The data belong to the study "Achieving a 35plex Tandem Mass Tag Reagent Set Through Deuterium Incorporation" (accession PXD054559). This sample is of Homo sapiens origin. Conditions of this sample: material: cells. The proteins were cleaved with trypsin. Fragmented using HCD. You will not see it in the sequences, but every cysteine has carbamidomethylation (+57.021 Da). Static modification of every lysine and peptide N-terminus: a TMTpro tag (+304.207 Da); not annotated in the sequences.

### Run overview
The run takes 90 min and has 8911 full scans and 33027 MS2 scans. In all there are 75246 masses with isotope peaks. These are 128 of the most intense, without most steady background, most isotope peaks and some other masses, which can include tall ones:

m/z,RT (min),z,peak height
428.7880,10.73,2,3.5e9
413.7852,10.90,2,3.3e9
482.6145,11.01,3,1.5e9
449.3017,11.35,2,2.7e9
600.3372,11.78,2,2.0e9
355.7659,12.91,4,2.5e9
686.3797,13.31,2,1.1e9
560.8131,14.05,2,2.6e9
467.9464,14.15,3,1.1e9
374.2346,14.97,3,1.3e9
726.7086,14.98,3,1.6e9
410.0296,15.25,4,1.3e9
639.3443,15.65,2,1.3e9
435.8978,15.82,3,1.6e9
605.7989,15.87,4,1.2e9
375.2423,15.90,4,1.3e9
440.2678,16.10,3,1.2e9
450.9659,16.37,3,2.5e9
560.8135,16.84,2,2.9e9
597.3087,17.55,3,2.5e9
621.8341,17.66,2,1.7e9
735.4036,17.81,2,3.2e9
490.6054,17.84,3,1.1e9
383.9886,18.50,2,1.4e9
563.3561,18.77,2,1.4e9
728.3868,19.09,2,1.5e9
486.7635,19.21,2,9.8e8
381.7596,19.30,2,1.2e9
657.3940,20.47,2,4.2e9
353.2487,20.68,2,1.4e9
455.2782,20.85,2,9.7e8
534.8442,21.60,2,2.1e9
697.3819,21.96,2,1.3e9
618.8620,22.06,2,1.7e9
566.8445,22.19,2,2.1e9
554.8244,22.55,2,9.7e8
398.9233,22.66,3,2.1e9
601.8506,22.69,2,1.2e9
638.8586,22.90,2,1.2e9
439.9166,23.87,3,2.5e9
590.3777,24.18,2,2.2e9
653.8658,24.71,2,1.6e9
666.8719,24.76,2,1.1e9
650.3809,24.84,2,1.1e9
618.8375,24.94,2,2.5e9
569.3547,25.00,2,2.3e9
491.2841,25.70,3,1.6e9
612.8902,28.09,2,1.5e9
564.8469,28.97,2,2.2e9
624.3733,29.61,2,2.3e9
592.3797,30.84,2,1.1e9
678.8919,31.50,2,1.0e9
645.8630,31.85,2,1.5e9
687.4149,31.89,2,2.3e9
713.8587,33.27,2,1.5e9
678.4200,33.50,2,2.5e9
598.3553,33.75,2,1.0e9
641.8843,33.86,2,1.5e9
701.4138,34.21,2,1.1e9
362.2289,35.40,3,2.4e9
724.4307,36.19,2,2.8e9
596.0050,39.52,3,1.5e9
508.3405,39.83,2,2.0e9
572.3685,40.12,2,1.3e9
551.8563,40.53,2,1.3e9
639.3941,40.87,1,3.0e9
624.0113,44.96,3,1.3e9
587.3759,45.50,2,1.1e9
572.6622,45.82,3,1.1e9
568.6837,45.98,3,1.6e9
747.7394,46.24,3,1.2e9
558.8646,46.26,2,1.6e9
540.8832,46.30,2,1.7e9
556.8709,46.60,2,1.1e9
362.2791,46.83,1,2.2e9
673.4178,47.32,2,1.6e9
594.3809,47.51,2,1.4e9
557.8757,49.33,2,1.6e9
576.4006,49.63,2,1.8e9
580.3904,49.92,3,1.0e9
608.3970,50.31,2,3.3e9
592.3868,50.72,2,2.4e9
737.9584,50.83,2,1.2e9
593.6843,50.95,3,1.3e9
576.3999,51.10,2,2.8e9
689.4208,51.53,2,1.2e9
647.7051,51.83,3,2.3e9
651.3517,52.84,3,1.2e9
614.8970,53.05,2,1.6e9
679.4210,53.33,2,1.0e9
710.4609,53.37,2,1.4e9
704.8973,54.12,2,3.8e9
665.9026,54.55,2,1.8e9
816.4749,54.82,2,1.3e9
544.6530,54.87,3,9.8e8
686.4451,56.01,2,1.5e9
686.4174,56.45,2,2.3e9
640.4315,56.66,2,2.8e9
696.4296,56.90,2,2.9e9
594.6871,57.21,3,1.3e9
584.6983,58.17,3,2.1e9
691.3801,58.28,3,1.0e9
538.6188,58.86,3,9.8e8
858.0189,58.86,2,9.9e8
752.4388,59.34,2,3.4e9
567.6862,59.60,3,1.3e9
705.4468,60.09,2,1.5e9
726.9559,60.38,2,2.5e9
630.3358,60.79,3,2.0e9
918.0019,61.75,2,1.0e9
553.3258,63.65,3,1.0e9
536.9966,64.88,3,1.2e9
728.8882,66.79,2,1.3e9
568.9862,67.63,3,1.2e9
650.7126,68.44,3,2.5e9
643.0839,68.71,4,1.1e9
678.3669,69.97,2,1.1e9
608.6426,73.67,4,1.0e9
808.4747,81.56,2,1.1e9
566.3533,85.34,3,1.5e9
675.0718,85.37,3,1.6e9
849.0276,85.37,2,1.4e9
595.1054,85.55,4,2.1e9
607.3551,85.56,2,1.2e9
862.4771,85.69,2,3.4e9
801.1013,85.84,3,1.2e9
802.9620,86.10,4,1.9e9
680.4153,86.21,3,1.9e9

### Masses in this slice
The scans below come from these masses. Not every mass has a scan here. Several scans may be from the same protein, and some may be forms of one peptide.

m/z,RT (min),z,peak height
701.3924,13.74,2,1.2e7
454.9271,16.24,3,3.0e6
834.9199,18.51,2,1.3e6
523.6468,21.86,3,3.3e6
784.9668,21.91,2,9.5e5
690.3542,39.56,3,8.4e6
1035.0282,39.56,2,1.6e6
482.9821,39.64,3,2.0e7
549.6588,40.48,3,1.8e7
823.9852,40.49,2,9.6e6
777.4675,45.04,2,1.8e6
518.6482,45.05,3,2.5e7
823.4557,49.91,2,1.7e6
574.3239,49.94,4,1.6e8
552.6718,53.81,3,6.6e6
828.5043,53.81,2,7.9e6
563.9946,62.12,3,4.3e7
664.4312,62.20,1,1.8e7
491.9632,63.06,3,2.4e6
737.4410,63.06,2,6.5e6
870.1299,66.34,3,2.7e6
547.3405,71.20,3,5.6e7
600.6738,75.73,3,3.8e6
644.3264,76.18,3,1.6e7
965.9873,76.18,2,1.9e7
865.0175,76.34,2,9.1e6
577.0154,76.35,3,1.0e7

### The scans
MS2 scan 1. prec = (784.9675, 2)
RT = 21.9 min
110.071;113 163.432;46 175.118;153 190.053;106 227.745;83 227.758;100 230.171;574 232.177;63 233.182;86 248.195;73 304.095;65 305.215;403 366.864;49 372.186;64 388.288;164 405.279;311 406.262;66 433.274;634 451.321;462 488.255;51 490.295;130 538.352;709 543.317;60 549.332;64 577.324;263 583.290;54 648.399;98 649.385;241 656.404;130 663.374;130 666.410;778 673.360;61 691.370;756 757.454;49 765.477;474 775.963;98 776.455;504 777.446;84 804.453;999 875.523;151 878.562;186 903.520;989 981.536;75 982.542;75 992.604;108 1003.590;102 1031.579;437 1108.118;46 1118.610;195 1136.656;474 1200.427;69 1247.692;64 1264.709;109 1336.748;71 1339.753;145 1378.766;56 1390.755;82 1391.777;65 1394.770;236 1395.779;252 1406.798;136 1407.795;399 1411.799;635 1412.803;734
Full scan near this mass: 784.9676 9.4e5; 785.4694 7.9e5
What each peak is: [(451.32, "y1"), (538.35, "y2"), (666.41, "y3"), (765.48, "y4"), (878.56, "y5"), (992.60, "y6"), (1136.66, "y8"), (433.27, "b1"), (490.30, "b2"), (577.32, "b3"), (691.37, "b4"), (804.45, "b5"), (903.52, "b6"), (1031.58, "b7"), (1118.61, "b8"), (648.40, "y3-H2O"), (649.39, "y3-NH3"), (673.36, "b4-H2O"), (405.28, "a1"), (549.33, "a3"), (663.37, "a4"), (875.52, "a6"), (1003.59, "a7"), (775.96, "parent-H2O++"), (776.46, "parent-NH3++"), (372.19, "int. GSNL"), (305.22, "tag ion")]
Possible peptides:
1. QGSNLVQSK | high

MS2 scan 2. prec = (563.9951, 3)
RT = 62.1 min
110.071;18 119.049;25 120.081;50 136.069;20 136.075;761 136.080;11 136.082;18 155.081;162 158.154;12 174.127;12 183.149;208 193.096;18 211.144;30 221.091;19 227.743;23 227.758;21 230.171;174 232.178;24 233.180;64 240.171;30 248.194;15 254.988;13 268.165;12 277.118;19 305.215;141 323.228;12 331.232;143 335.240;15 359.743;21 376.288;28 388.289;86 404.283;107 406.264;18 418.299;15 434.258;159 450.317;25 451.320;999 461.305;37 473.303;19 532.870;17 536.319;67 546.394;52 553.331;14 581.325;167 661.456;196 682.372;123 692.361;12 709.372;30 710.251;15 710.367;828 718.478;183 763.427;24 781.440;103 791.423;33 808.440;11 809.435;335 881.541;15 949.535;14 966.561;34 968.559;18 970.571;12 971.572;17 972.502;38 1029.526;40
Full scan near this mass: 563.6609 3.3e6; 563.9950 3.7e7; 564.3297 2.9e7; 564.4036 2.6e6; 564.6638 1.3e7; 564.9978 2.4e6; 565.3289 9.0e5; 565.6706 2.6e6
What each peak is: [(451.32, "y1"), (661.46, "y3"), (331.23, "y3++"), (718.48, "y4"), (359.74, "y4++"), (881.54, "y5"), (434.26, "b1"), (581.33, "b2"), (710.37, "b3"), (809.44, "b4"), (972.50, "b5"), (1029.53, "b6"), (546.39, "y2-H2O"), (692.36, "b3-H2O"), (791.42, "b4-H2O"), (406.26, "a1"), (553.33, "a2"), (682.37, "a3"), (781.44, "a4"), (155.08, "int. GP"), (183.15, "int. PI-CO"), (193.10, "int. YG-CO"), (211.14, "int. PI"), (221.09, "int. YG"), (268.17, "int. GPI"), (277.12, "int. FE"), (120.08, "imm F"), (136.08, "imm Y"), (305.22, "tag ion")]
Possible peptides:
1. EFEVYGPIK | high

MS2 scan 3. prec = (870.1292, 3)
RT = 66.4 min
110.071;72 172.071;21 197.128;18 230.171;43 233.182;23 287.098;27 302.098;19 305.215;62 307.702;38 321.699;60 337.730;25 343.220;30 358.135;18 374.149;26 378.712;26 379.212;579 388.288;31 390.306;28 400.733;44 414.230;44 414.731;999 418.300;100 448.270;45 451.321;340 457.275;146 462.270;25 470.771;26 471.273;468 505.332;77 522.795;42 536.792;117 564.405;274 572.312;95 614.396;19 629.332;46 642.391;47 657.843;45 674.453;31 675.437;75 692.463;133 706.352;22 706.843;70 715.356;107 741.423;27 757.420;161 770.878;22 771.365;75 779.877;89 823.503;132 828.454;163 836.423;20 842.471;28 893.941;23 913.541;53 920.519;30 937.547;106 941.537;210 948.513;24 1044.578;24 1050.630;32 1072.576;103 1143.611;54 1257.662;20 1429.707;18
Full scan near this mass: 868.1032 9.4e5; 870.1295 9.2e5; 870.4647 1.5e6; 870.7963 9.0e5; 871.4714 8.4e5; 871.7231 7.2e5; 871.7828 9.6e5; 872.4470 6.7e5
What each peak is: [(451.32, "y1"), (564.41, "y2"), (692.46, "y3"), (823.50, "y4"), (937.55, "y5"), (1050.63, "y6"), (418.30, "b1"), (505.33, "b2"), (642.39, "b3"), (321.70, "b3++"), (757.42, "b4"), (379.21, "b4++"), (828.45, "b5"), (414.73, "b5++"), (941.54, "b6"), (471.27, "b6++"), (1072.58, "b7"), (536.79, "b7++"), (1143.61, "b8"), (572.31, "b8++"), (1257.66, "b9"), (629.33, "b9++"), (657.84, "b10++"), (1429.71, "b11"), (715.36, "b11++"), (779.88, "b12++"), (836.42, "b13++"), (674.45, "y3-H2O"), (675.44, "y3-NH3"), (920.52, "y5-NH3"), (462.27, "b6-H2O++"), (706.35, "b11-H2O++"), (706.84, "b11-NH3++"), (770.88, "b12-H2O++"), (771.37, "b12-NH3++"), (390.31, "a1"), (614.40, "a3"), (913.54, "a6"), (1044.58, "a7"), (172.07, "int. NG"), (287.10, "int. NGD"), (302.10, "int. GDE"), (358.14, "int. ANGD"), (374.15, "int. NMQ"), (110.07, "imm H"), (305.22, "tag ion")]
Possible peptides:
1. ISHDALMANGDELNMQLK | high

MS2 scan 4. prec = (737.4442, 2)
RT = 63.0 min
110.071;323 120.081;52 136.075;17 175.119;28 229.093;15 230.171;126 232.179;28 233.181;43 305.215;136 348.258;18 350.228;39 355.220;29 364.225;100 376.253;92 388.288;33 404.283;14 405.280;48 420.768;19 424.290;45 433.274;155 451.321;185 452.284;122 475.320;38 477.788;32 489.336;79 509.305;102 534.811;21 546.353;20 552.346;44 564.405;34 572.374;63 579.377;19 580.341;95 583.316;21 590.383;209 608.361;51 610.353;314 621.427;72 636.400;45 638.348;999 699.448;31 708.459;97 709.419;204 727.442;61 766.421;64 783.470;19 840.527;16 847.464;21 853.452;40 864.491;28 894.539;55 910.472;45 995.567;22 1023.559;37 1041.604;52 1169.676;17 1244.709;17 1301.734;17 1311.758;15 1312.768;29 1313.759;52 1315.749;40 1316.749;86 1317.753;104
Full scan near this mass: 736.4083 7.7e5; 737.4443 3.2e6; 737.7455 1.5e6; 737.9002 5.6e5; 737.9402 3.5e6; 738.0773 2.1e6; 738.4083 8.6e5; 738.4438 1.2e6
What each peak is: [(451.32, "y1"), (564.41, "y2"), (621.43, "y3"), (708.46, "y4"), (894.54, "y5"), (1041.60, "y6"), (433.27, "b1"), (580.34, "b2"), (766.42, "b3"), (853.45, "b4"), (910.47, "b5"), (1023.56, "b6"), (405.28, "a1"), (552.35, "a2"), (995.57, "a6"), (120.08, "imm F"), (305.22, "tag ion")]
Possible peptides:
1. QFWSGLK | fairly high

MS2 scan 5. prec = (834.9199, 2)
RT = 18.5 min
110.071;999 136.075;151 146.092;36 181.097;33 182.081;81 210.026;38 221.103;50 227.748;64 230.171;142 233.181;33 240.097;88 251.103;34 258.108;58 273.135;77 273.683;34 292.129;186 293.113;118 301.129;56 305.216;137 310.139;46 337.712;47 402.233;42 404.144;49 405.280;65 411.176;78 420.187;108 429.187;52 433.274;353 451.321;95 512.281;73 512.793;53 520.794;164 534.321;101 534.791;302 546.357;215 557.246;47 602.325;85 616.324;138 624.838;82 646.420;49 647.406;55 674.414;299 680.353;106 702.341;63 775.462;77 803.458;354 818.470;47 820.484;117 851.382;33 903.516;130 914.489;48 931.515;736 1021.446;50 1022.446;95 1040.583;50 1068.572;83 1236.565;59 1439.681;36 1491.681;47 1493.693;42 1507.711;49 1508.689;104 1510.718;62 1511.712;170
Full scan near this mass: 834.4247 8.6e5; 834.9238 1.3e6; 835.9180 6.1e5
What each peak is: [(182.08, "y1"), (310.14, "y2"), (1236.57, "y9"), (433.27, "b1"), (546.36, "b2"), (674.41, "b3"), (803.46, "b4"), (931.52, "b5"), (1068.57, "b6"), (534.79, "b6++"), (616.32, "b7++"), (680.35, "b8++"), (292.13, "y2-H2O"), (293.11, "y2-NH3"), (420.19, "y3-H2O"), (914.49, "b5-NH3"), (405.28, "a1"), (646.42, "a3"), (775.46, "a4"), (903.52, "a5"), (1040.58, "a6"), (240.10, "int. QE-H2O"), (258.11, "int. QE"), (273.14, "int. HY-CO"), (301.13, "int. HY"), (429.19, "int. QHY"), (557.25, "int. QHYQ"), (110.07, "imm H"), (136.08, "imm Y"), (305.22, "tag ion")]
Possible peptides:
1. QLQEQHYQQY | high

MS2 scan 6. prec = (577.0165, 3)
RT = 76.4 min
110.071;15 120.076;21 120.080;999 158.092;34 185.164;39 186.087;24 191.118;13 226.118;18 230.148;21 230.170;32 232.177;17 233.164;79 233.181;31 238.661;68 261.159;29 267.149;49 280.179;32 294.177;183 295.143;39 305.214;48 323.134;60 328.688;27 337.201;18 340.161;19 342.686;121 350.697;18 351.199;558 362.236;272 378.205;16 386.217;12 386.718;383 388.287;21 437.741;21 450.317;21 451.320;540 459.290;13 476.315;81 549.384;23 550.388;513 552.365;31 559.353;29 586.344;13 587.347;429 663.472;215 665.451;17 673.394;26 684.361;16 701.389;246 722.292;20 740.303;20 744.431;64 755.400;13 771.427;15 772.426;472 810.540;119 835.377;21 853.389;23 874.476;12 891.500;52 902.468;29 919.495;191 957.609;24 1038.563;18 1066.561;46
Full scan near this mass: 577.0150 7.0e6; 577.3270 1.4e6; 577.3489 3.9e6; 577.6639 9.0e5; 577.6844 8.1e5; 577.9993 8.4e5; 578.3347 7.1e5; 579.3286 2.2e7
What each peak is: [(451.32, "y1"), (550.39, "y2"), (663.47, "y3"), (810.54, "y4"), (957.61, "y5"), (362.24, "b1"), (459.29, "b2"), (587.35, "b3"), (701.39, "b4"), (772.43, "b5"), (919.50, "b6"), (1066.56, "b7"), (684.36, "b4-NH3"), (755.40, "b5-NH3"), (902.47, "b6-NH3"), (559.35, "a3"), (673.39, "a4"), (744.43, "a5"), (891.50, "a6"), (1038.56, "a7"), (158.09, "int. NA-CO"), (186.09, "int. NA"), (226.12, "int. PQ"), (233.16, "int. FL-CO"), (261.16, "int. FL"), (267.15, "int. FF-CO"), (295.14, "int. FF"), (340.16, "int. PQN"), (120.08, "imm F"), (305.21, "tag ion")]
Possible peptides:
1. GPQNAFFLVK | high

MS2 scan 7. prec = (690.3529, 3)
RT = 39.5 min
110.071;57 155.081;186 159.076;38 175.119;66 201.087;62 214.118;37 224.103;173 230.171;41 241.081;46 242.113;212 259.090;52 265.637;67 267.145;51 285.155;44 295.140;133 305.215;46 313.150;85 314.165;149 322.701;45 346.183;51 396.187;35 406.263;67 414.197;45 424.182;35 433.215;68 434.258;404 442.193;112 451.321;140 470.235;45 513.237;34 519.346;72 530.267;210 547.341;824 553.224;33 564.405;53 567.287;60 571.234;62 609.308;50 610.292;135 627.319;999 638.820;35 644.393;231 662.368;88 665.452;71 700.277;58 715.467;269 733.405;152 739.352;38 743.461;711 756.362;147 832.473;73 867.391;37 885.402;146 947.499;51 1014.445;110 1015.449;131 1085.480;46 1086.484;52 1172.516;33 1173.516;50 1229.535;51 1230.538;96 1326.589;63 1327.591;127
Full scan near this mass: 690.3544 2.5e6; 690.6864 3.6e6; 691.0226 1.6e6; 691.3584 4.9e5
What each peak is: [(175.12, "y1"), (346.18, "y4"), (433.22, "y5"), (530.27, "y6"), (265.64, "y6++"), (627.32, "y7"), (314.17, "y7++"), (756.36, "y8"), (885.40, "y9"), (1014.45, "y10"), (1085.48, "y11"), (1172.52, "y12"), (1229.54, "y13"), (1326.59, "y14"), (434.26, "b1"), (547.34, "b2"), (644.39, "b3"), (743.46, "b4"), (513.24, "y6-NH3"), (609.31, "y7-H2O"), (610.29, "y7-NH3"), (867.39, "y9-H2O"), (406.26, "a1"), (519.35, "a2"), (715.47, "a4"), (155.08, "int. PG"), (159.08, "int. SA"), (201.09, "int. AE"), (224.10, "int. PGS-H2O"), (241.08, "int. EE-H2O"), (242.11, "int. PGS"), (259.09, "int. EE"), (313.15, "int. PGSA"), (396.19, "int. PPSGG"), (442.19, "int. PGSAE"), (571.23, "int. PGSAEE"), (305.22, "tag ion"), (1015.45, "y10 isotope"), (1086.48, "y11 isotope")]
Possible peptides:
1. ELPVPGSAEEEPPSGGGR | high

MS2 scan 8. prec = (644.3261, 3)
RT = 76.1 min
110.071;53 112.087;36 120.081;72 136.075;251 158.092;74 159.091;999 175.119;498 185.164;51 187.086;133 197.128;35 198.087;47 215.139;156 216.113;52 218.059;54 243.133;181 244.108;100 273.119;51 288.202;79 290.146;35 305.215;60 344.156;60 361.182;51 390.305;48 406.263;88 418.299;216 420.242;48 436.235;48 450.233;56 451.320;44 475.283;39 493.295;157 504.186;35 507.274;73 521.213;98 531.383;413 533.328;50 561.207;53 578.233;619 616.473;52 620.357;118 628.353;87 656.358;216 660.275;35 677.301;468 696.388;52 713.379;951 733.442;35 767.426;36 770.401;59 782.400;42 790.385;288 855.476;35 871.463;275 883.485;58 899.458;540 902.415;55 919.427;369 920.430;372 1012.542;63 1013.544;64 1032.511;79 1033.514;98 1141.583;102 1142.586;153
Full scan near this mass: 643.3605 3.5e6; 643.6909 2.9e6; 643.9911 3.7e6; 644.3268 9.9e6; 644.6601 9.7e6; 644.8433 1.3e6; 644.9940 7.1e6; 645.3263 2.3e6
What each peak is: [(175.12, "y1"), (290.15, "y2"), (361.18, "y3"), (521.21, "y4"), (578.23, "y5"), (677.30, "y6"), (790.39, "y7"), (919.43, "y8"), (1032.51, "y9"), (406.26, "b1"), (493.30, "b2"), (656.36, "b3"), (713.38, "b4"), (899.46, "b5"), (1012.54, "b6"), (1141.58, "b7"), (158.09, "y1-NH3"), (273.12, "y2-NH3"), (344.16, "y3-NH3"), (504.19, "y4-NH3"), (561.21, "y5-NH3"), (660.28, "y6-NH3"), (475.28, "b2-H2O"), (871.46, "a5"), (215.14, "int. IE-CO"), (216.11, "int. GW-CO"), (218.06, "int. GC"), (243.13, "int. IE"), (244.11, "int. GW"), (112.09, "imm R-NH3"), (136.08, "imm Y"), (159.09, "imm W"), (305.22, "tag ion"), (920.43, "y8 isotope"), (1013.54, "b6 isotope"), (1033.51, "y9 isotope")]
Possible peptides:
1. TSYGWIEIVGCADR | high

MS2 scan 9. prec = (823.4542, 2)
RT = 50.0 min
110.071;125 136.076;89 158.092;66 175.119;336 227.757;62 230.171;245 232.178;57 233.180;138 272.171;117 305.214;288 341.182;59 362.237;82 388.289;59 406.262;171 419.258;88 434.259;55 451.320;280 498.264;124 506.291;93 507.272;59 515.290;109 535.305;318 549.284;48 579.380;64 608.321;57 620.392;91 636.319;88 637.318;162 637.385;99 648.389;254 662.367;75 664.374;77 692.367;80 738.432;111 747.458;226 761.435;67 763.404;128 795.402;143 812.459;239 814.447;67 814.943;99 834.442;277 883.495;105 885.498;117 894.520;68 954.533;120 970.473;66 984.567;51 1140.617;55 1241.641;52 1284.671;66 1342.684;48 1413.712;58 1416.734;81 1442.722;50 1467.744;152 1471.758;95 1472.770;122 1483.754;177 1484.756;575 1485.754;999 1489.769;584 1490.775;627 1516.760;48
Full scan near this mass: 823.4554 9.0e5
What each peak is: [(175.12, "y1"), (515.29, "y5"), (812.46, "y8"), (883.50, "y9"), (954.53, "y10"), (1140.62, "y11"), (1284.67, "y13"), (362.24, "b1"), (419.26, "b2"), (506.29, "b3"), (692.37, "b4"), (763.40, "b5"), (834.44, "b6"), (1471.76, "b13"), (158.09, "y1-NH3"), (498.26, "y5-NH3"), (664.37, "a4"), (814.45, "parent-H2O++"), (814.94, "parent-NH3++"), (341.18, "int. PSGV"), (305.21, "tag ion"), (1472.77, "b13 isotope")]
Possible peptides:
1. GGSWAAPSLPSGVR | high

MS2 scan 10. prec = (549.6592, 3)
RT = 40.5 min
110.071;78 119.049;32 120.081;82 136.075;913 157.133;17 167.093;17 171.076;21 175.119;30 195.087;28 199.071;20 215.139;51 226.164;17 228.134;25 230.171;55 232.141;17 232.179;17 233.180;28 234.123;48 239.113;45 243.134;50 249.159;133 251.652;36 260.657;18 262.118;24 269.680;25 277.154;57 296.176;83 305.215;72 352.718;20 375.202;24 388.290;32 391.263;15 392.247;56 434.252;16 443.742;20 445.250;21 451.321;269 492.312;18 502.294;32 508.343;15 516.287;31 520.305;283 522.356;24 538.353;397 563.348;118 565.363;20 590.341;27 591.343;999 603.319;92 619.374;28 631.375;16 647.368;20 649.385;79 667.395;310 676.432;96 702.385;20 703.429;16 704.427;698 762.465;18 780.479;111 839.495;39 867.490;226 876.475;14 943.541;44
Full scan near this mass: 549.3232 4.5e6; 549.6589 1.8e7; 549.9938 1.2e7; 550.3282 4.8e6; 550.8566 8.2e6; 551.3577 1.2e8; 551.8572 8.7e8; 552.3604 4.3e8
What each peak is: [(451.32, "y1"), (226.16, "y1++"), (538.35, "y2"), (269.68, "y2++"), (667.40, "y3"), (780.48, "y4"), (943.54, "y5"), (392.25, "b1"), (520.31, "b2"), (591.34, "b3"), (704.43, "b4"), (867.49, "b5"), (649.39, "y3-H2O"), (762.47, "y4-H2O"), (502.29, "b2-H2O"), (492.31, "a2"), (563.35, "a3"), (676.43, "a4"), (839.50, "a5"), (215.14, "int. LE-CO"), (243.13, "int. LE"), (249.16, "int. IY-CO"), (277.15, "int. IY"), (136.08, "imm Y"), (305.22, "tag ion")]
Possible peptides:
1. SQAIYLESK | high

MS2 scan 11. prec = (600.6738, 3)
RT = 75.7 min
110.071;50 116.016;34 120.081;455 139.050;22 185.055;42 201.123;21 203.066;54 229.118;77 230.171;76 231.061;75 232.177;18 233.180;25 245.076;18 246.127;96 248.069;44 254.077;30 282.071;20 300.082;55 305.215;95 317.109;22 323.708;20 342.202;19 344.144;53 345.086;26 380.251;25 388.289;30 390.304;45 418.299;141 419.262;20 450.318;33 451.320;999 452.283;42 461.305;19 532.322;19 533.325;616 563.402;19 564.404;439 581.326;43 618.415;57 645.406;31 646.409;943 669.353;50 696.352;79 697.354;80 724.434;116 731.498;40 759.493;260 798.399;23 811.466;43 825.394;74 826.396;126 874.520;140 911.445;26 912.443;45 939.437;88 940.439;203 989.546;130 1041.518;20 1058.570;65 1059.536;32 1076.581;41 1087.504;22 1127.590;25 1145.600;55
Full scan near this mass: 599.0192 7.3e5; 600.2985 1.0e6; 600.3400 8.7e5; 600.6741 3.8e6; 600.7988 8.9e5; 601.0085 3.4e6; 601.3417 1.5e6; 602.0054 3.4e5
What each peak is: [(451.32, "y1"), (564.40, "y2"), (724.43, "y3"), (811.47, "y4"), (1041.52, "y6"), (418.30, "b1"), (533.33, "b2"), (646.41, "b3"), (759.49, "b4"), (874.52, "b5"), (989.55, "b6"), (1076.58, "b7"), (1058.57, "b7-H2O"), (390.30, "a1"), (618.42, "a3"), (731.50, "a4"), (185.06, "int. DS-H2O"), (201.12, "int. DL-CO"), (203.07, "int. DS"), (229.12, "int. DL"), (231.06, "int. DD"), (248.07, "int. SC"), (342.20, "int. DLL"), (344.14, "int. LDD"), (305.22, "tag ion")]
Possible peptides:
1. IDLLDDSCIK | high

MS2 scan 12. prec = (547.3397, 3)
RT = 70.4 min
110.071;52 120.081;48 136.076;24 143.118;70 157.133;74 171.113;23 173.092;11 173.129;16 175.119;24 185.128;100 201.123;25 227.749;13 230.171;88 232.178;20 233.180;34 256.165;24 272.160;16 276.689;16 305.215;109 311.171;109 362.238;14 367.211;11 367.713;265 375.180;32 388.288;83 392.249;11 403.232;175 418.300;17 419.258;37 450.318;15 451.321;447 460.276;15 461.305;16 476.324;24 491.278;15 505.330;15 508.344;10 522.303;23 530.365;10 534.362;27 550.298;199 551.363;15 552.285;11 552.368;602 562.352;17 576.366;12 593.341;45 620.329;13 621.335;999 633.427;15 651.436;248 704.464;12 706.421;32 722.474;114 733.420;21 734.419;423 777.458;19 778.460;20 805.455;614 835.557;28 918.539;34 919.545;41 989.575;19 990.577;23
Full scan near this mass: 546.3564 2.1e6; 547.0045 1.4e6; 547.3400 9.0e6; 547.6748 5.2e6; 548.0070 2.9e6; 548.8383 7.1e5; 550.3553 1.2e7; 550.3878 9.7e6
What each peak is: [(451.32, "y1"), (552.37, "y2"), (276.69, "y2++"), (651.44, "y3"), (722.47, "y4"), (835.56, "y5"), (362.24, "b1"), (419.26, "b2"), (550.30, "b3"), (621.34, "b4"), (734.42, "b5"), (805.46, "b6"), (918.54, "b7"), (989.58, "b8"), (534.36, "y2-H2O"), (633.43, "y3-H2O"), (704.46, "y4-H2O"), (522.30, "a3"), (593.34, "a4"), (706.42, "a5"), (777.46, "a6"), (143.12, "int. AV-CO"), (157.13, "int. AL-CO"), (171.11, "int. AV"), (173.13, "int. VT-CO"), (185.13, "int. AL"), (201.12, "int. VT"), (256.17, "int. ALA"), (272.16, "int. AVT"), (305.22, "tag ion"), (990.58, "b8 isotope")]
Possible peptides:
1. GGMALALAVTK | high

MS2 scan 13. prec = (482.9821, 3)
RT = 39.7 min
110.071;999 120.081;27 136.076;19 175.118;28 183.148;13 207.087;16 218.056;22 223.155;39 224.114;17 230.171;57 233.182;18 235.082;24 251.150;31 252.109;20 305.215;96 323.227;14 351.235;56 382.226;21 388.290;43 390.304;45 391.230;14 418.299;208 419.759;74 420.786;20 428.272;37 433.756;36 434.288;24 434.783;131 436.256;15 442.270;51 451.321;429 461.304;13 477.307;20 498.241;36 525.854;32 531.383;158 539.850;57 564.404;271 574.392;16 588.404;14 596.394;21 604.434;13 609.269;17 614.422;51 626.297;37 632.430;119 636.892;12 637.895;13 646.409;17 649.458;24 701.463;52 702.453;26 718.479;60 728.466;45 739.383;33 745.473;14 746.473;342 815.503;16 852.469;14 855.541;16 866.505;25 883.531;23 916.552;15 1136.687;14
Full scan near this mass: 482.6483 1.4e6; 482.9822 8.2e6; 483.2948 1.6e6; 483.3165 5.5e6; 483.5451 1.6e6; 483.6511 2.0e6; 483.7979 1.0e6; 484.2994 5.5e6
What each peak is: [(451.32, "y1"), (564.40, "y2"), (701.46, "y3"), (351.24, "y3++"), (815.50, "y4"), (916.55, "y5"), (418.30, "b1"), (531.38, "b2"), (632.43, "b3"), (746.47, "b4"), (883.53, "b5"), (442.27, "b5++"), (614.42, "b3-H2O"), (728.47, "b4-H2O"), (866.51, "b5-NH3"), (433.76, "b5-NH3++"), (390.30, "a1"), (604.43, "a3"), (718.48, "a4"), (855.54, "a5"), (477.31, "parent-NH3+++"), (223.16, "int. HL-CO"), (224.11, "int. NH-CO"), (251.15, "int. HL"), (252.11, "int. NH"), (110.07, "imm H"), (305.22, "tag ion")]
Possible peptides:
1. LLTNHLK | high

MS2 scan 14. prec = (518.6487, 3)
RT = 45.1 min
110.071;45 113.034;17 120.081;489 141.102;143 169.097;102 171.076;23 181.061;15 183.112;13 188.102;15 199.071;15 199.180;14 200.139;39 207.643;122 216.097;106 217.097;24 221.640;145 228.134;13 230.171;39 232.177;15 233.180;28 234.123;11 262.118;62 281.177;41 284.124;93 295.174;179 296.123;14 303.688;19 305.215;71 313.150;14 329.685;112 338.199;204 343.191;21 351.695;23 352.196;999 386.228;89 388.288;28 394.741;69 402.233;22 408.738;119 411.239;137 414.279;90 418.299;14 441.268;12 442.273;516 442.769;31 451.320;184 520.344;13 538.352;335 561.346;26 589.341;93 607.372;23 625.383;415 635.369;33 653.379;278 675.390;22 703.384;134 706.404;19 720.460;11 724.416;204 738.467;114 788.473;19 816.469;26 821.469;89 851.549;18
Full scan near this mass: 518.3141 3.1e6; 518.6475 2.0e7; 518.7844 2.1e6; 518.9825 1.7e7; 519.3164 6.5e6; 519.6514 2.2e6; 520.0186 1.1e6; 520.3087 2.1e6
What each peak is: [(451.32, "y1"), (538.35, "y2"), (625.38, "y3"), (738.47, "y4"), (851.55, "y5"), (442.27, "b1"), (221.64, "b1++"), (589.34, "b2"), (295.17, "b2++"), (703.38, "b3"), (352.20, "b3++"), (816.47, "b4"), (408.74, "b4++"), (520.34, "y2-H2O"), (607.37, "y3-H2O"), (720.46, "y4-H2O"), (343.19, "b3-H2O++"), (414.28, "a1"), (561.35, "a2"), (675.39, "a3"), (788.47, "a4"), (200.14, "int. NL-CO"), (228.13, "int. NL"), (234.12, "int. FN-CO"), (262.12, "int. FN"), (110.07, "imm H"), (120.08, "imm F"), (305.22, "tag ion")]
Possible peptides:
1. HFNLLSSK | high

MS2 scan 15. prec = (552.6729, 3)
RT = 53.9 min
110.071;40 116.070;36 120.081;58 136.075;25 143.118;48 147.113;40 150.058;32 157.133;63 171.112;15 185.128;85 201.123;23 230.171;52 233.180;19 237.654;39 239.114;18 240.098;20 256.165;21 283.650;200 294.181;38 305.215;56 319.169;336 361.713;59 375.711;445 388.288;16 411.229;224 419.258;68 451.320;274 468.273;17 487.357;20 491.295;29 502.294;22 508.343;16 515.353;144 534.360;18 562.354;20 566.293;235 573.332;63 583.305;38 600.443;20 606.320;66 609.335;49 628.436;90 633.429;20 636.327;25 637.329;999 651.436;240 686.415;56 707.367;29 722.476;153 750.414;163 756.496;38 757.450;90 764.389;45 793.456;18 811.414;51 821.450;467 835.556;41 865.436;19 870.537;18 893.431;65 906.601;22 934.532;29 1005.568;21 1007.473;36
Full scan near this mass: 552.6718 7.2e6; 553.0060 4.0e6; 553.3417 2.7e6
Against scan 12, this peptide measures about 16.00 Da heavier. Shared peaks include that scan's b2, y1, y3, y4 and y5. Moved by the same mass: scan 12's b3 to 566.29, b4 to 637.33, b5 to 750.41, b6 to 821.45, b7 to 934.53.
What each peak is: [(451.32, "y1"), (651.44, "y3"), (722.48, "y4"), (835.56, "y5"), (906.60, "y6"), (419.26, "b2"), (566.29, "b3"), (637.33, "b4"), (750.41, "b5"), (821.45, "b6"), (934.53, "b7"), (1005.57, "b8"), (534.36, "y2-H2O"), (633.43, "y3-H2O"), (502.29, "b3-CH4SO"), (573.33, "b4-CH4SO"), (686.42, "b5-CH4SO"), (757.45, "b6-CH4SO"), (870.54, "b7-CH4SO"), (609.34, "a4"), (793.46, "a6"), (143.12, "int. AV-CO"), (157.13, "int. AL-CO"), (171.11, "int. AV"), (185.13, "int. AL"), (201.12, "int. VT"), (256.17, "int. ALA"), (305.22, "tag ion")]
Possible peptides:
1. GGM[Oxidation]ALALAVTK | high

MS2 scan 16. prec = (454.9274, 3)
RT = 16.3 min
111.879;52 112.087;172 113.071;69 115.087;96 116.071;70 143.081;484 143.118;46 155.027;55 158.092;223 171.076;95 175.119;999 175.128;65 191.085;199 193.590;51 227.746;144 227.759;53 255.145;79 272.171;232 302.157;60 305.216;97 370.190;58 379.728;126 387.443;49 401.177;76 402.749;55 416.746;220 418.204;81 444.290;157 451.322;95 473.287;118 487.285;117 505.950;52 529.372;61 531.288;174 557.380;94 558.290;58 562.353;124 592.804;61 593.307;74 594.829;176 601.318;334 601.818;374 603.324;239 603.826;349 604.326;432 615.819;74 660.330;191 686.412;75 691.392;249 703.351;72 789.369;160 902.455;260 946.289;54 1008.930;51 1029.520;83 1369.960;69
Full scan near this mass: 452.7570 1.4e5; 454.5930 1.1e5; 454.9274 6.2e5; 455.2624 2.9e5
What each peak is: [(175.12, "y1"), (418.20, "y3"), (531.29, "y4"), (660.33, "y5"), (789.37, "y6"), (902.46, "y7"), (416.75, "b4++"), (473.29, "b5++"), (594.83, "b7++"), (158.09, "y1-NH3"), (401.18, "y3-NH3"), (686.41, "b3-NH3"), (112.09, "imm R-NH3"), (305.22, "tag ion")]
Possible peptides:
1. RIEELQDR | high

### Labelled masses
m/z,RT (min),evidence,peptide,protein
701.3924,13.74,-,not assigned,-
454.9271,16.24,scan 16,RIEELQDR,RPGRIP1L
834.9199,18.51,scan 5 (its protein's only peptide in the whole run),QLQEQHYQQY,ACBD3 (rests on one peptide)
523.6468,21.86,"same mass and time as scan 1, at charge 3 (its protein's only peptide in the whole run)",QGSNLVQSK,ETAA1 (rests on one peptide)
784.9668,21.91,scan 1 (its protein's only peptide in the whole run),QGSNLVQSK,ETAA1 (rests on one peptide)
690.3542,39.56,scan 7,ELPVPGSAEEEPPSGGGR,GCFC2
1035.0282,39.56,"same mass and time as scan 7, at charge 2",ELPVPGSAEEEPPSGGGR,GCFC2
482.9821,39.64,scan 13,LLTNHLK,RO60 (or a close relative)
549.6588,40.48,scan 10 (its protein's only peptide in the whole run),SQAIYLESK,SUDS3 (rests on one peptide)
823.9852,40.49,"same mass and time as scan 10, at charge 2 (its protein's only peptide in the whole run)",SQAIYLESK,SUDS3 (rests on one peptide)
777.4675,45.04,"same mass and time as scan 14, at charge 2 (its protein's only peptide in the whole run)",HFNLLSSK,HTATIP2 (rests on one peptide)
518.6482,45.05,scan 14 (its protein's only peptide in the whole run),HFNLLSSK,HTATIP2 (rests on one peptide)
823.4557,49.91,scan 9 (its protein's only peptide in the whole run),GGSWAAPSLPSGVR,PWWP3A (rests on one peptide)
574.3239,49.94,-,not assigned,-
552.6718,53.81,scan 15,GGM[Oxidation]ALALAVTK,RO60
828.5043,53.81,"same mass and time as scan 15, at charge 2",GGM[Oxidation]ALALAVTK,RO60
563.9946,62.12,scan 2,EFEVYGPIK,SNRNP70
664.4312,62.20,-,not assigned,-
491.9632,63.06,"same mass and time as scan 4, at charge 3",QFWSGLK,GCFC2
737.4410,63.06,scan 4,QFWSGLK,GCFC2
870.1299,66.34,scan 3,ISHDALMANGDELNMQLK,RPGRIP1L
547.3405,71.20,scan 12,GGMALALAVTK,RO60
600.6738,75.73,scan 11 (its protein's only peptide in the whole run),IDLLDDSCIK,RAB23 (rests on one peptide)
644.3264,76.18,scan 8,TSYGWIEIVGCADR,GARS1
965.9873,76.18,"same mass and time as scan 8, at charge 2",TSYGWIEIVGCADR,GARS1
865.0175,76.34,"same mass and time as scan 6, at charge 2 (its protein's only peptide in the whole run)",GPQNAFFLVK,TEAD1 (rests on one peptide)
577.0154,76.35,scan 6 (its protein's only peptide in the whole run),GPQNAFFLVK,TEAD1 (rests on one peptide)

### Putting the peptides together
- Scans 3 and 16: 2 peptides of Protein fantom (RPGRIP1L, Q68CZ1). These scans cover residues 301-318 and 340-347 of its 1315 residues.
- Scans 4 and 7: 2 peptides of Intron Large complex component GCFC2 (GCFC2, P16383). These scans cover residues 34-51 and 646-652 of its 781 residues.
- Scans 12, 13 and 15: 2 peptides of RNA-binding protein RO60 (RO60, P10155). These scans cover residues 160-170 and 258-264 of its 538 residues. 1 of the peptides could also come from a close relative.